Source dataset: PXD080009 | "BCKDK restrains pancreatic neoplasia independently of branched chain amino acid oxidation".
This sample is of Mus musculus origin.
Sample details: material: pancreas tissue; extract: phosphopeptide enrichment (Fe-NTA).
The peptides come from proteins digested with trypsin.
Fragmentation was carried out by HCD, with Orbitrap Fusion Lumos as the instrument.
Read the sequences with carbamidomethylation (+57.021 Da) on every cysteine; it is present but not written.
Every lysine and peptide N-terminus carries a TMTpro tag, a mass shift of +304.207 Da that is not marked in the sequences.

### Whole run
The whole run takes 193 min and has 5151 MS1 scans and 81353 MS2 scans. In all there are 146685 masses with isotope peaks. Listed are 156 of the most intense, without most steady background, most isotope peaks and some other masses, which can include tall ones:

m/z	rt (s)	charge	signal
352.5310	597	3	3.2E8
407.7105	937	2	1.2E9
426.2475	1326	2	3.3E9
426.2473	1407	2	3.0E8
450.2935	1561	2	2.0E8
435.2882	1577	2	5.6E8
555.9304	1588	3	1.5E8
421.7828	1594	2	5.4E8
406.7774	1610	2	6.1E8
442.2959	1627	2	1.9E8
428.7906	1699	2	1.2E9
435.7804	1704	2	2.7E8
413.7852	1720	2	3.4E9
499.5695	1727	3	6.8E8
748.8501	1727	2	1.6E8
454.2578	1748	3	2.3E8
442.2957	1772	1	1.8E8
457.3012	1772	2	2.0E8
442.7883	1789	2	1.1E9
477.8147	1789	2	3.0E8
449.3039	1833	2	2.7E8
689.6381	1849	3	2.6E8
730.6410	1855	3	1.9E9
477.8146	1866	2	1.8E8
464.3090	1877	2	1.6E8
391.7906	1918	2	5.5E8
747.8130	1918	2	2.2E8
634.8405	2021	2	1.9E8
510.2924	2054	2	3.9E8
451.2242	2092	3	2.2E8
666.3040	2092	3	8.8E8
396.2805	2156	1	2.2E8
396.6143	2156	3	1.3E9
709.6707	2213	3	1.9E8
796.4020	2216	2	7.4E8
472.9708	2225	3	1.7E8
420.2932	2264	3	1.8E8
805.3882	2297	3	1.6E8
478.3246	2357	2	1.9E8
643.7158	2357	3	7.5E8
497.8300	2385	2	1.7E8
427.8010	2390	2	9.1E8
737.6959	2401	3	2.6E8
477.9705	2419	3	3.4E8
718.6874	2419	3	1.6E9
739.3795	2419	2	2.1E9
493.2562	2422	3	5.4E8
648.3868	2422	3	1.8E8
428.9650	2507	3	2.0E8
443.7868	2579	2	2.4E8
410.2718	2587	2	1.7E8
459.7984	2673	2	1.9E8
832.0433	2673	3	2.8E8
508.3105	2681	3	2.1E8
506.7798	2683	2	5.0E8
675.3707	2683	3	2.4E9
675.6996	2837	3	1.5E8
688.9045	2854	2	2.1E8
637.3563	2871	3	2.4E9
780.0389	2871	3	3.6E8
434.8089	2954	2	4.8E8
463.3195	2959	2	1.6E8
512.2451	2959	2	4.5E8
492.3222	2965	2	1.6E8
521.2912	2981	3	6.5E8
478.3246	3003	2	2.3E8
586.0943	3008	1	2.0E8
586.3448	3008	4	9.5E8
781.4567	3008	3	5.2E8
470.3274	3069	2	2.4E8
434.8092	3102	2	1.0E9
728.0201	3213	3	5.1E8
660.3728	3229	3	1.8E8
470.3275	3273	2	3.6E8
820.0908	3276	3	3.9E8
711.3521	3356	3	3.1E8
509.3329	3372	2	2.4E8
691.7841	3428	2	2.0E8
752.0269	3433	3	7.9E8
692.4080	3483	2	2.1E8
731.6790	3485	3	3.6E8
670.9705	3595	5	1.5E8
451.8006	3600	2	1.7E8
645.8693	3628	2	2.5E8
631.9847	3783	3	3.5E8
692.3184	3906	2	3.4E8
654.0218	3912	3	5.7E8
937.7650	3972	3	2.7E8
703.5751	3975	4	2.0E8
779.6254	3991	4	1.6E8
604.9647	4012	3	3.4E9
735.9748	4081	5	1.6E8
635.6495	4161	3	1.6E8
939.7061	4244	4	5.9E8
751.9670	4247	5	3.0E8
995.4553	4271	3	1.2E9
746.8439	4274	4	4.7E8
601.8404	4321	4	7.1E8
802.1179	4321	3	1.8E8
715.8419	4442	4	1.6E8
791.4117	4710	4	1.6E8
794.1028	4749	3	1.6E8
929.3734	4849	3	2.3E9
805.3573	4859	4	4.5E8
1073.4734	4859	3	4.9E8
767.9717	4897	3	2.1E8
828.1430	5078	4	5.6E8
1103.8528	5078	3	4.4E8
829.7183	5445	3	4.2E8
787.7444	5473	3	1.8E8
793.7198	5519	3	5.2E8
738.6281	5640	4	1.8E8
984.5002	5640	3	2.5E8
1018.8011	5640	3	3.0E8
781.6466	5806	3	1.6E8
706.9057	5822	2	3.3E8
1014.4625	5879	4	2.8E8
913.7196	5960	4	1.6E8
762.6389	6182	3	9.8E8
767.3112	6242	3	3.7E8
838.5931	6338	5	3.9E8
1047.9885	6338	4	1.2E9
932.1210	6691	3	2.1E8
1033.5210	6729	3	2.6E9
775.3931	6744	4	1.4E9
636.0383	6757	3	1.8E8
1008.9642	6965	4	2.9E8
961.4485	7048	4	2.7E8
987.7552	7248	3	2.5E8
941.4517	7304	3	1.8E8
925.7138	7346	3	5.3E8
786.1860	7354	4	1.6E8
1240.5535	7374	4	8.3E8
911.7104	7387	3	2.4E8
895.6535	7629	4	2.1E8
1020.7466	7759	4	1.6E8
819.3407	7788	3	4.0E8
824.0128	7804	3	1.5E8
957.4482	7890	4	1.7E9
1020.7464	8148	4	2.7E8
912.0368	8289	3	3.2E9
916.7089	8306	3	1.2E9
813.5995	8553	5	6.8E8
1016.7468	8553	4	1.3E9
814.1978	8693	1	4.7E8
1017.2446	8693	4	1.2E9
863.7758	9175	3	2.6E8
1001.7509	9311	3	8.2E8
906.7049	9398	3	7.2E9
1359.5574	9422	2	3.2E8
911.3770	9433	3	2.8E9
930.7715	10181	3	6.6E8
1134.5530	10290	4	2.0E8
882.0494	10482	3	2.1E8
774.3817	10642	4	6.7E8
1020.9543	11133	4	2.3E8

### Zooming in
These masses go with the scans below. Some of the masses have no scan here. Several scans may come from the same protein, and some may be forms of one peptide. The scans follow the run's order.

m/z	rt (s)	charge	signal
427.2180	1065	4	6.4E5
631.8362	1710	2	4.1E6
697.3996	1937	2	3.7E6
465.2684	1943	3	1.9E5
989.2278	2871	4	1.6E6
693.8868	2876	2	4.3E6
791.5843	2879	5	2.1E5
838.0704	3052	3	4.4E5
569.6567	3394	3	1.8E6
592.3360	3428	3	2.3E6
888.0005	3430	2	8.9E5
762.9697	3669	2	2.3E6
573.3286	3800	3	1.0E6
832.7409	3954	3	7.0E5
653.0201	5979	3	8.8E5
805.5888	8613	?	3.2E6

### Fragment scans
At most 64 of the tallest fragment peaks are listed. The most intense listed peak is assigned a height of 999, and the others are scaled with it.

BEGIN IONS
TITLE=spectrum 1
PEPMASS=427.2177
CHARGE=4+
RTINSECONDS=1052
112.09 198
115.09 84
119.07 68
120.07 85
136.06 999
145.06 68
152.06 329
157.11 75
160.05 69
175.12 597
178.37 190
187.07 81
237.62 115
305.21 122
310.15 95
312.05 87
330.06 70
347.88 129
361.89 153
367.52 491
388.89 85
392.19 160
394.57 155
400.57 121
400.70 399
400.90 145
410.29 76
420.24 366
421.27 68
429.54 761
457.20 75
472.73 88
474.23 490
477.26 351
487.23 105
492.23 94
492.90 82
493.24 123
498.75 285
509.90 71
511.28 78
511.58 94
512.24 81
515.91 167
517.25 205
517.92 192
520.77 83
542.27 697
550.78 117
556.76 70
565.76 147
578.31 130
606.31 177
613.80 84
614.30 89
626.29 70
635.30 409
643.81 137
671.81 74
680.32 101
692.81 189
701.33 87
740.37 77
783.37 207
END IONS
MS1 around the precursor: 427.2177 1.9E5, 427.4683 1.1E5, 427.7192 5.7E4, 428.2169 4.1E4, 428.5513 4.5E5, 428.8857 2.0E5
Leading candidate: DGESGRP(+15.99)GRP(+15.99)GER, 0.50
Source protein: Collagen alpha-1(III) chain (Col3a1, P08121), if the peptide is right
Fragment annotation:
112.09: immonium R-NH3
145.06: int(SG)
157.11: y(1)-H2O
175.12: y(1)
187.07: int(GE)
237.62: y(4)++
305.21: cleaved tag
367.52: y(10)+++
392.19: y(7)-NH3++
400.70: y(7)++
420.24: b(1)
429.54: y(12)+++
457.20: y(4)-NH3
474.23: y(4)
477.26: b(2)
498.75: y(9)-NH3++
542.27: y(10)-NH3++
550.78: y(10)++
578.31: a(3)
606.31: b(3)
626.29: int(P(+15.99)GRP(+15.99)GE)
635.30: y(12)-NH3++
643.81: y(12)++
783.37: y(7)-NH3

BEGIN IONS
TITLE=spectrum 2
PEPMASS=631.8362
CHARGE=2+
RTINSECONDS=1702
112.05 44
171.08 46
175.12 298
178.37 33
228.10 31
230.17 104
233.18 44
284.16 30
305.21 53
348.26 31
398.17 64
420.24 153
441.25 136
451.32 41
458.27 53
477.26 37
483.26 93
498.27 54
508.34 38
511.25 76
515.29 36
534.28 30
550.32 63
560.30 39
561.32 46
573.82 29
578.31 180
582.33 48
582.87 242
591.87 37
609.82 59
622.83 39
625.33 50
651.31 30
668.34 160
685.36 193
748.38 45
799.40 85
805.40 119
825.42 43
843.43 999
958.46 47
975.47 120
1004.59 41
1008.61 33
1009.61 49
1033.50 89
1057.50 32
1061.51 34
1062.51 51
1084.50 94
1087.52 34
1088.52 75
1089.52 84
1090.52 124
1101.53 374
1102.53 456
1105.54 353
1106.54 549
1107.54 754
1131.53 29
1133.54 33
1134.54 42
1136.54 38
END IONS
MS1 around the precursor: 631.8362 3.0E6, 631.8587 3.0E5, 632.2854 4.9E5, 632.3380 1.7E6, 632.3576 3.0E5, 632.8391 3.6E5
Leading candidate: DGTP(+15.99)GGP(+15.99)GIR, 0.75
Source protein: Collagen alpha-1(III) chain (Col3a1, P08121), if the peptide is right
Fragment annotation:
175.12: y(1)
228.10: int(P(+15.99)GG)
284.16: int(P(+15.99)GI)
305.21: cleaved tag
398.17: int(P(+15.99)GGP(+15.99)G)
420.24: b(1)
441.25: y(4)-NH3
458.27: y(4)
477.26: b(2)
498.27: y(5)-NH3
511.25: int(P(+15.99)GGP(+15.99)GI)
515.29: y(5)
550.32: a(3)
560.30: b(3)-H2O
578.31: b(3)
622.83: precursor-H2O++
668.34: y(7)-NH3
685.36: y(7)
748.38: b(5)
805.40: b(6)
825.42: y(9)-H2O
843.43: y(9)
975.47: b(8)

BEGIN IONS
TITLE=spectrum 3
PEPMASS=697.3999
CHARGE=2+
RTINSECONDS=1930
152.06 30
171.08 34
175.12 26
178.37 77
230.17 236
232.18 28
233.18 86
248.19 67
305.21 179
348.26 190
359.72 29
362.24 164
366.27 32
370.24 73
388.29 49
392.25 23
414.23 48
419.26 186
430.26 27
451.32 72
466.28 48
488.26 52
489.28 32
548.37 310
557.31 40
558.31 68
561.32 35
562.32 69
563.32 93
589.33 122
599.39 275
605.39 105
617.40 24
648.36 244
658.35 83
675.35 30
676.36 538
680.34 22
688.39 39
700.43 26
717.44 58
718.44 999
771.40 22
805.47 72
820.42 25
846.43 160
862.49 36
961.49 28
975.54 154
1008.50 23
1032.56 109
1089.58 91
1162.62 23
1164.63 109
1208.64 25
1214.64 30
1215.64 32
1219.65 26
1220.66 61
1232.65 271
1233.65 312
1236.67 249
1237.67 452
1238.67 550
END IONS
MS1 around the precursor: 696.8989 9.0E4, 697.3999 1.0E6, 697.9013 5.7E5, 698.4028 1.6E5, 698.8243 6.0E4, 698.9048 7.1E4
Leading candidate: GGP(+15.99)GSP(+15.99)GPK, 0.90
Source protein: Collagen alpha-1(III) chain (Col3a1, P08121)
Fragment annotation:
171.08: int(GP(+15.99))
305.21: cleaved tag
359.72: y(4)++
362.24: b(1)
419.26: b(2)
451.32: y(1)
548.37: y(2)
589.33: b(4)
605.39: y(3)
648.36: a(5)
658.35: b(5)-H2O
676.36: b(5)
688.39: precursor-H2O++
700.43: y(4)-H2O
718.44: y(4)
771.40: b(6)-H2O
805.47: y(5)
846.43: b(7)
862.49: y(6)
975.54: y(7)
1032.56: y(8)

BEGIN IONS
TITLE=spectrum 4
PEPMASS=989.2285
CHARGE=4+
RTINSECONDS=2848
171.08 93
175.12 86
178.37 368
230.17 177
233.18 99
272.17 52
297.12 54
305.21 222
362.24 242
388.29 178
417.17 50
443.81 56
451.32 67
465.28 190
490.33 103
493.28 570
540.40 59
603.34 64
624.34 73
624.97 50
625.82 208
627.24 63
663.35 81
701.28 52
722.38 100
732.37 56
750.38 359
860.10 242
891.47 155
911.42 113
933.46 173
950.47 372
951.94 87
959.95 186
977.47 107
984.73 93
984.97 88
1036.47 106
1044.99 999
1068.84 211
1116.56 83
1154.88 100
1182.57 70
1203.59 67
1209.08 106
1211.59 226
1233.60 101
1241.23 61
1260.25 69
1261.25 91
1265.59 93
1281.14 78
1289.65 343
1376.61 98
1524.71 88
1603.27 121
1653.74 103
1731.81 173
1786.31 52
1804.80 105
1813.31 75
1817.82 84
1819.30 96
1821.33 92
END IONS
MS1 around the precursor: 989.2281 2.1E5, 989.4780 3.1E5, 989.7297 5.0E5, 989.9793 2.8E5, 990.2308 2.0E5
Leading candidate: GMP(+15.99)GSP(+15.99)GGP(+15.99)GNDGKP(+15.99)GPP(+15.99)GSQGESGRP(+15.99)GP(+15.99)PGPSGPR, 0.40
Source protein: Collagen alpha-1(III) chain (Col3a1, P08121), if the peptide is right
Fragment annotation:
171.08: int(P(+15.99)G)
175.12: y(1)
272.17: y(2)
305.21: cleaved tag
362.24: b(1)
465.28: a(2)
490.33: int(GK)
493.28: b(2)
625.82: y(13)++
663.35: b(4)
722.38: a(5)
732.37: b(5)-H2O
750.38: b(5)
860.10: y(24)+++
911.42: y(19)++
933.46: b(14)++
950.47: y(10)
959.95: y(20)++
977.47: b(8)
984.73: precursor-H2O++++
984.97: precursor-NH3++++
1036.47: y(22)-NH3++
1044.99: y(22)++
1068.84: y(31)+++
1233.60: y(13)-NH3
1281.14: y(24)-NH3++
1289.65: y(24)++
1376.61: b(12)

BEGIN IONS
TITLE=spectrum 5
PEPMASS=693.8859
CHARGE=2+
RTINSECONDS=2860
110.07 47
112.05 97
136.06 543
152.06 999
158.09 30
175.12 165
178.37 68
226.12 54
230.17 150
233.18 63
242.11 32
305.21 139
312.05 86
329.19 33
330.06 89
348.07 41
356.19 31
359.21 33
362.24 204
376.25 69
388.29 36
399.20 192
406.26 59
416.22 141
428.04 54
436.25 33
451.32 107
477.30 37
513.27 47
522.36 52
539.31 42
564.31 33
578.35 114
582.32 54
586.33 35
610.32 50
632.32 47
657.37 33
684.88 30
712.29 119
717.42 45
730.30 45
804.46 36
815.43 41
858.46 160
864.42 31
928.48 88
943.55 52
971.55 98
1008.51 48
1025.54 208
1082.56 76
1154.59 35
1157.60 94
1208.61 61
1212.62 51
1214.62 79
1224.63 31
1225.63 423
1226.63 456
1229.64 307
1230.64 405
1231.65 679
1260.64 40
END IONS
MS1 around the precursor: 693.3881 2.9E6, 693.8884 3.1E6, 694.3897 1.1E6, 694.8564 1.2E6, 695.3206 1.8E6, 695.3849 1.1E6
Leading candidate: GPP(+15.99)GTAGIP(+15.99)GAR, 0.75
Source protein: Collagen alpha-1(III) chain (Col3a1, P08121), if the peptide is right
Fragment annotation:
158.09: y(1)-NH3
175.12: y(1)
305.21: cleaved tag
362.24: b(1)
399.20: y(4)-NH3
416.22: y(4)
513.27: y(11)++
586.33: y(6)
657.37: y(7)
684.88: precursor-H2O++
815.43: y(9)
858.46: b(7)
928.48: y(10)
943.55: a(8)
971.55: b(8)
1008.51: y(11)-NH3
1025.54: y(11)

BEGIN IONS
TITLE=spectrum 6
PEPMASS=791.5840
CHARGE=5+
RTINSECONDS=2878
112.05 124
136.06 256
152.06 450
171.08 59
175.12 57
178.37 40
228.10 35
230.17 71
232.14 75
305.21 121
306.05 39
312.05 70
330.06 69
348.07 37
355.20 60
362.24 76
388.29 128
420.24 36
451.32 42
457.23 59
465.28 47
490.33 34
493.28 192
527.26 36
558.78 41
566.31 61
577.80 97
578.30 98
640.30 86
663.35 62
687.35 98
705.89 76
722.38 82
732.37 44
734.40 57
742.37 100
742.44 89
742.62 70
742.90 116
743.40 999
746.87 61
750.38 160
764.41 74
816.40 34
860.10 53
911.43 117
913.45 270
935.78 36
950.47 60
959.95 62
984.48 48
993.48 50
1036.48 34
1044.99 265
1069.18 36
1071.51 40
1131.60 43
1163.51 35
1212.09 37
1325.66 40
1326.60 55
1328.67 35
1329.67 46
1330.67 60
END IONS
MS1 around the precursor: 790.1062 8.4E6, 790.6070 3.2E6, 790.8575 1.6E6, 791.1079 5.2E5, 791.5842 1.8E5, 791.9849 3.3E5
Leading candidate: GMP(+15.99)GSP(+15.99)GGP(+15.99)GNDGKP(+15.99)GPP(+15.99)GSQGESGRP(+15.99)GPP(+15.99)GPSGPR, 0.40
Source protein: Collagen alpha-1(III) chain (Col3a1, P08121), if the peptide is right
Fragment annotation:
175.12: y(1)
228.10: int(P(+15.99)GG)
305.21: cleaved tag
362.24: b(1)
465.28: a(2)
493.28: b(2)
640.30: y(20)+++
663.35: b(4)
722.38: a(5)
732.37: b(5)-H2O
750.38: b(5)
860.10: y(24)+++
911.43: y(19)++
950.47: y(10)
959.95: y(20)++
1036.48: y(22)-NH3++
1044.99: y(22)++

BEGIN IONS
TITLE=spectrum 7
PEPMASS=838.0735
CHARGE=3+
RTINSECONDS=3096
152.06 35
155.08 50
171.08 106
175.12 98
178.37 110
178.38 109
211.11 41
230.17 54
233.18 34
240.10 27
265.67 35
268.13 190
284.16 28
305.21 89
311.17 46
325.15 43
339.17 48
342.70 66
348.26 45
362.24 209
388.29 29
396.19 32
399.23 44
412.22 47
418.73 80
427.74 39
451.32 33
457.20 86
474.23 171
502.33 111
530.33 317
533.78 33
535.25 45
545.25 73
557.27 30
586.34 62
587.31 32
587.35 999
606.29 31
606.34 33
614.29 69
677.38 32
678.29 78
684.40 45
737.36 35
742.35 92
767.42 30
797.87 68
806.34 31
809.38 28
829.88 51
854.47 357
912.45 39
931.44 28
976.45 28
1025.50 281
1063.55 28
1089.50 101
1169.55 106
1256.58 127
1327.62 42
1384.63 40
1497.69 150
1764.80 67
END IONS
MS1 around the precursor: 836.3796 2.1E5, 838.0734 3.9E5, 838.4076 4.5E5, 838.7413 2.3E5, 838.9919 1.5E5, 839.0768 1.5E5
Leading candidate: GPAGPP(+15.99)GPP(+15.99)GASGSP(+15.99)GLQGM(+15.99)P(+15.99)GER, 0.35
Source protein: Collagen alpha-1(III) chain (Col3a1, P08121), if the peptide is right
Fragment annotation:
155.08: int(GP)
171.08: int(P(+15.99)G)
175.12: y(1)
211.11: int(PP(+15.99))
268.13: int(GPP(+15.99))
284.16: int(P(+15.99)GL)
305.21: cleaved tag
325.15: int(GPP(+15.99)G)
339.17: int(AGPP(+15.99))
362.24: b(1)
412.22: int(P(+15.99)GLQ)
457.20: y(4)-NH3
474.23: y(4)
502.33: a(3)
530.33: b(3)
535.25: int(PP(+15.99)GPP(+15.99)G)
545.25: y(10)++
557.27: y(5)-CH4SO
587.35: b(4)
614.29: y(6)-CH4SO
678.29: y(6)
684.40: b(5)
742.35: y(7)-CH4SO
797.87: y(17)-CH4SO++
806.34: y(7)
829.88: y(17)++
854.47: b(7)
912.45: y(9)-CH4SO
976.45: y(9)
1025.50: y(10)-CH4SO
1089.50: y(10)
1169.55: y(12)-CH4SO
1256.58: y(13)-CH4SO
1327.62: y(14)-CH4SO
1497.69: y(16)-CH4SO
1764.80: y(19)-CH4SO

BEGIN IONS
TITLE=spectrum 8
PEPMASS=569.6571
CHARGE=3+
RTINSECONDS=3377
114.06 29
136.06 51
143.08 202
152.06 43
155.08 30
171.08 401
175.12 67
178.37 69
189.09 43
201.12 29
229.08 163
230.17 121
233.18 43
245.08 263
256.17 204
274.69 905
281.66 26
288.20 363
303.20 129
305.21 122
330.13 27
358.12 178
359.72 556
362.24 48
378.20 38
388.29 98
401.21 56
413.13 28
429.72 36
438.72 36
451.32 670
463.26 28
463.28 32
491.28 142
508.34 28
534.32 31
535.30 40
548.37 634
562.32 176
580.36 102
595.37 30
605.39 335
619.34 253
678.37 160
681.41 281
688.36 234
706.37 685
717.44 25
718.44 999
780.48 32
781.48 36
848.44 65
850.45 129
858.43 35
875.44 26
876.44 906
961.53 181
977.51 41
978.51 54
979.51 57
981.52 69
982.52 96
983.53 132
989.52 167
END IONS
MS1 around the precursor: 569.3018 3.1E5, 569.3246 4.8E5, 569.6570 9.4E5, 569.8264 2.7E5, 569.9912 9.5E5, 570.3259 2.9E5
Leading candidate: GEAGSP(+15.99)GIP(+15.99)GPK, 0.75
Source protein: Collagen alpha-1(III) chain (Col3a1, P08121), if the peptide is right
Fragment annotation:
143.08: int(P(+15.99)G-CO)
155.08: int(GP)
171.08: int(P(+15.99)G)
274.69: y(2)++
303.20: y(3)++
305.21: cleaved tag
359.72: y(4)++
362.24: b(1)
451.32: y(1)
463.28: a(2)
491.28: b(2)
534.32: a(3)
548.37: y(2)
562.32: b(3)
605.39: y(3)
619.34: b(4)
678.37: a(5)
688.36: b(5)-H2O
706.37: b(5)
718.44: y(4)
848.44: a(7)
858.43: b(7)-H2O
876.44: b(7)
961.53: a(8)
989.52: b(8)

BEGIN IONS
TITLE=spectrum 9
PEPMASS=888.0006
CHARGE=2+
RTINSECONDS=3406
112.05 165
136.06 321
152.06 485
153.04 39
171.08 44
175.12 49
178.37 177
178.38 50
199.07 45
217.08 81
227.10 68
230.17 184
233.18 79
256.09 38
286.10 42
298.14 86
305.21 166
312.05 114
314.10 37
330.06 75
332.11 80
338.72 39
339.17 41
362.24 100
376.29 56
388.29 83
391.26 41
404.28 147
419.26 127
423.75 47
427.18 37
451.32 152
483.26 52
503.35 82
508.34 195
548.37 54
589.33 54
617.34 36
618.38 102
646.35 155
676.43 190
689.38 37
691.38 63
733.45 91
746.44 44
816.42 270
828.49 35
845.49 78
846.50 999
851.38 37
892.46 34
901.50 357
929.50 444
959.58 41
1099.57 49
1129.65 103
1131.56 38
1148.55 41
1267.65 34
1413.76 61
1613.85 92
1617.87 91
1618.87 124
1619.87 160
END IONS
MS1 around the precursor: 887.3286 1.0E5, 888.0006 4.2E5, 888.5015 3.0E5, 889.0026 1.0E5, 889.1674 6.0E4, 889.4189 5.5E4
Leading candidate: GGP(+15.99)GGP(+15.99)GLP(+15.99)GPAGK, 0.75
Source protein: Collagen alpha-1(III) chain (Col3a1, P08121), if the peptide is right
Fragment annotation:
171.08: int(GP(+15.99))
305.21: cleaved tag
339.17: int(P(+15.99)GPA)
362.24: b(1)
391.26: a(2)
419.26: b(2)
451.32: y(1)
508.34: y(2)
589.33: b(4)
646.35: b(5)
676.43: y(4)
733.45: y(5)
816.42: b(7)
846.50: y(6)
901.50: a(8)
929.50: b(8)
959.58: y(7)
1099.57: b(10)
1129.65: y(9)
1267.65: b(12)
1413.76: y(13)

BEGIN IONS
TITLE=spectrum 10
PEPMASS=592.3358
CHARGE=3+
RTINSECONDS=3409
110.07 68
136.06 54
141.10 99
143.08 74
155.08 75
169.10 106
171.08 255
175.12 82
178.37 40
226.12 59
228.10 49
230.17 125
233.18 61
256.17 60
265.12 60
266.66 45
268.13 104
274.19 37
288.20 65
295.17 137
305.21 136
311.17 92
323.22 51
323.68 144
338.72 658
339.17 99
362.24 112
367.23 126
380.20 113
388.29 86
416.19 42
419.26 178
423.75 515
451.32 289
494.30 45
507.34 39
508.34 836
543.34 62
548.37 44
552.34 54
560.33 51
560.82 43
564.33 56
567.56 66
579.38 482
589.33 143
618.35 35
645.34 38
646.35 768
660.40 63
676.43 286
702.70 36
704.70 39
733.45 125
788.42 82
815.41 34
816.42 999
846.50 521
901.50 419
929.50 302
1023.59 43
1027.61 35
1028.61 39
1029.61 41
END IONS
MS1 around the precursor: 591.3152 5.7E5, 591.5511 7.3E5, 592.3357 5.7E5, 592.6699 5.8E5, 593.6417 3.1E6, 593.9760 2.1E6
Leading candidate: GGP(+15.99)GGP(+15.99)GLP(+15.99)GPAGK, 0.75
Source protein: Collagen alpha-1(III) chain (Col3a1, P08121), if the peptide is right
Fragment annotation:
141.10: int(PA-CO)
143.08: int(GP(+15.99)-CO)
155.08: int(GP)
169.10: int(PA)
171.08: int(GP(+15.99))
226.12: int(GPA)
228.10: int(GP(+15.99)G)
268.13: int(P(+15.99)GP)
305.21: cleaved tag
338.72: y(4)++
339.17: int(P(+15.99)GPA)
362.24: b(1)
367.23: y(5)++
419.26: b(2)
423.75: y(6)++
451.32: y(1)
508.34: y(2)
579.38: y(3)
589.33: b(4)
618.35: a(5)
646.35: b(5)
676.43: y(4)
733.45: y(5)
788.42: a(7)
816.42: b(7)
846.50: y(6)
901.50: a(8)
929.50: b(8)

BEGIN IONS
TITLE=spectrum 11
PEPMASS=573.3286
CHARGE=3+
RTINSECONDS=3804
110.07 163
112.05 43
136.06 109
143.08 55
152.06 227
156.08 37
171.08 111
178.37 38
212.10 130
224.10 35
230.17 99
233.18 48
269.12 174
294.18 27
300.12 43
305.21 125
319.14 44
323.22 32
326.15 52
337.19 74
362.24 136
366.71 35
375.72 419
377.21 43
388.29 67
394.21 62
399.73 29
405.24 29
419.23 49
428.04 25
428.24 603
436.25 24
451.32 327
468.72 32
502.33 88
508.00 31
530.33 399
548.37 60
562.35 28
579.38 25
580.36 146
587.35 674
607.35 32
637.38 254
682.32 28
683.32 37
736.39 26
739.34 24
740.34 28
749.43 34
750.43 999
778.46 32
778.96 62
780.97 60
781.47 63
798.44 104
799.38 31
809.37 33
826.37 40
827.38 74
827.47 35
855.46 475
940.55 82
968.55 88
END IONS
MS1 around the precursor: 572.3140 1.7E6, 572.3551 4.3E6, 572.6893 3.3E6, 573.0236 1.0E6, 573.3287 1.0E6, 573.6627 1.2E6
Leading candidate: GPAGPNGIP(+15.99)GEK, 0.90
Source protein: Collagen alpha-1(III) chain (Col3a1, P08121)
Fragment annotation:
143.08: int(P(+15.99)G-CO)
171.08: int(P(+15.99)G)
212.10: int(PN)
269.12: int(GPN)
300.12: int(P(+15.99)GE)
305.21: cleaved tag
326.15: int(GPNG)
362.24: b(1)
366.71: y(4)-H2O++
375.72: y(4)++
451.32: y(1)
502.33: a(3)
530.33: b(3)
562.35: y(2)-H2O
580.36: y(2)
587.35: b(4)
637.38: y(3)
750.43: y(4)
798.44: b(6)
827.47: a(7)
855.46: b(7)
940.55: a(8)
968.55: b(8)

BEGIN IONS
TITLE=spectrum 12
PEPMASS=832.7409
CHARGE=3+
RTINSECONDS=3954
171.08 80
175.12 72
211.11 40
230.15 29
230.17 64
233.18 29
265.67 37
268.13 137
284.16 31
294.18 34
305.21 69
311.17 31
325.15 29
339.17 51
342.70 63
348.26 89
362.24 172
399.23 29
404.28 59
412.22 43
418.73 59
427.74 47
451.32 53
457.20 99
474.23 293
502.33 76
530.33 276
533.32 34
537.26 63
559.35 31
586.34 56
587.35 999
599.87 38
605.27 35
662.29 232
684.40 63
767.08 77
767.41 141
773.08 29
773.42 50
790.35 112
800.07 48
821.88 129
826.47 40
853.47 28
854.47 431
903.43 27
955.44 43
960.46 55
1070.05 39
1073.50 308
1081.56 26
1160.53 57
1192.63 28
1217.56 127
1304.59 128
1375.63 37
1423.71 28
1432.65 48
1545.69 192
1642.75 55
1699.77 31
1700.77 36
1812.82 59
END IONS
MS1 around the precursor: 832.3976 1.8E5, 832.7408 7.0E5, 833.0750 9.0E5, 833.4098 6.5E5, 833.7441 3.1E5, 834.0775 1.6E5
Leading candidate: GPAGPP(+15.99)GPP(+15.99)GASGSP(+15.99)GLQGMP(+15.99)GER, 0.75
Source protein: Collagen alpha-1(III) chain (Col3a1, P08121), if the peptide is right
Fragment annotation:
171.08: int(P(+15.99)G)
175.12: y(1)
211.11: int(PP(+15.99))
268.13: int(GPP(+15.99))
284.16: int(P(+15.99)GL)
305.21: cleaved tag
325.15: int(GPP(+15.99)G)
339.17: int(AGPP(+15.99))
362.24: b(1)
412.22: int(P(+15.99)GLQ)
457.20: y(4)-NH3
474.23: y(4)
502.33: a(3)
530.33: b(3)
537.26: y(10)++
559.35: a(4)
587.35: b(4)
605.27: y(5)
662.29: y(6)
684.40: b(5)
790.35: y(7)
821.88: y(17)++
826.47: a(7)
854.47: b(7)
903.43: y(8)
955.44: y(20)++
960.46: y(9)
1073.50: y(10)
1160.53: y(11)
1192.63: b(11)
1217.56: y(12)
1304.59: y(13)
1375.63: y(14)
1423.71: b(14)
1432.65: y(15)
1545.69: y(16)
1642.75: y(17)
1699.77: y(18)
1700.77: y(18) M+1
1812.82: y(19)

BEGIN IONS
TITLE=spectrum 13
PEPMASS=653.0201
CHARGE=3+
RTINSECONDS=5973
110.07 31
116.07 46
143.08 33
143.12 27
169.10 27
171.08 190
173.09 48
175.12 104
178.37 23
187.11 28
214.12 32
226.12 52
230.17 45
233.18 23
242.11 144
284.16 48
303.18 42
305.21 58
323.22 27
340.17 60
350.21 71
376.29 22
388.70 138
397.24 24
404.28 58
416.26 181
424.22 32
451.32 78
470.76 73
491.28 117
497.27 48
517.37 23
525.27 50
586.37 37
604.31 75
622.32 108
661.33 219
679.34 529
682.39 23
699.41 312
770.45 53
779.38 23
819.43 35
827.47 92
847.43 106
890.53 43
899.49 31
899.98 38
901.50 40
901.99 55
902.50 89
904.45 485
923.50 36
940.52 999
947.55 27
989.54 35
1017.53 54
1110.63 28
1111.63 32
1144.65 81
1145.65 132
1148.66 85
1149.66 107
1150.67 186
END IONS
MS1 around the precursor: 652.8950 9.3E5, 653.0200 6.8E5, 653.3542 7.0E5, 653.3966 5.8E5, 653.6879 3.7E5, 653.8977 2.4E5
Leading candidate: GEMGPAGIP(+15.99)GAP(+15.99)GLIGAR, 0.90
Source protein: Collagen alpha-1(III) chain (Col3a1, P08121)
Fragment annotation:
143.08: int(P(+15.99)G-CO)
169.10: int(PA)
171.08: int(P(+15.99)G)
175.12: y(1)
226.12: int(GPA)
242.11: int(P(+15.99)GA)
284.16: int(GIP(+15.99))
303.18: y(3)
305.21: cleaved tag
350.21: y(7)++
397.24: int(P(+15.99)GLI)
416.26: y(4)
470.76: y(10)++
491.28: b(2)
525.27: int(P(+15.99)GAP(+15.99)GL)
586.37: y(6)
604.31: b(3)-H2O
622.32: b(3)
661.33: b(4)-H2O
679.34: b(4)
682.39: y(7)-NH3
699.41: y(7)
770.45: y(8)
819.43: a(6)
827.47: y(9)
847.43: b(6)
904.45: b(7)
923.50: y(10)-NH3
940.52: y(10)
989.54: a(8)
1017.53: b(8)
1110.63: y(12)
1111.63: y(12) M+1

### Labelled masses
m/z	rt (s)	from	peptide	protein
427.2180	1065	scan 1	DGESGRP(+15.99)GRP(+15.99)GER (uncertain)	Col3a1, if the peptide is right
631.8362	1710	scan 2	DGTP(+15.99)GGP(+15.99)GIR (uncertain)	Col3a1, if the peptide is right
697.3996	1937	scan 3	GGP(+15.99)GSP(+15.99)GPK	Col3a1
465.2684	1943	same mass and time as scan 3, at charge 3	GGP(+15.99)GSP(+15.99)GPK	Col3a1
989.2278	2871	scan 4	GMP(+15.99)GSP(+15.99)GGP(+15.99)GNDGKP(+15.99)GPP(+15.99)GSQGESGRP(+15.99)GP(+15.99)PGPSGPR (only a guess)	Col3a1, if the peptide is right
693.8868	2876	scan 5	GPP(+15.99)GTAGIP(+15.99)GAR (uncertain)	Col3a1, if the peptide is right
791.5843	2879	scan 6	GMP(+15.99)GSP(+15.99)GGP(+15.99)GNDGKP(+15.99)GPP(+15.99)GSQGESGRP(+15.99)GPP(+15.99)GPSGPR (only a guess)	Col3a1, if the peptide is right
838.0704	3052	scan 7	GPAGPP(+15.99)GPP(+15.99)GASGSP(+15.99)GLQGM(+15.99)P(+15.99)GER (only a guess)	Col3a1, if the peptide is right
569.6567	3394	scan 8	GEAGSP(+15.99)GIP(+15.99)GPK (uncertain)	Col3a1, if the peptide is right
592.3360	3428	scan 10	GGP(+15.99)GGP(+15.99)GLP(+15.99)GPAGK (uncertain)	Col3a1, if the peptide is right
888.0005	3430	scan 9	GGP(+15.99)GGP(+15.99)GLP(+15.99)GPAGK (uncertain)	Col3a1, if the peptide is right
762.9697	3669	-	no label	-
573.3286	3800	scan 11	GPAGPNGIP(+15.99)GEK	Col3a1
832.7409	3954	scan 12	GPAGPP(+15.99)GPP(+15.99)GASGSP(+15.99)GLQGMP(+15.99)GER (uncertain)	Col3a1, if the peptide is right
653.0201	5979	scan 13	GEMGPAGIP(+15.99)GAP(+15.99)GLIGAR	Col3a1
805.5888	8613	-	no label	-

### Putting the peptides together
- Scans 3, 11 and 13: 3 peptides of Collagen alpha-1(III) chain (Col3a1, P08121). These scans cover residues 395-412, 491-502 and 731-739 of its 1464 residues. Scans 1, 2, 4, 5, 6, 7, 8, 9, 10 and 12 may belong here too.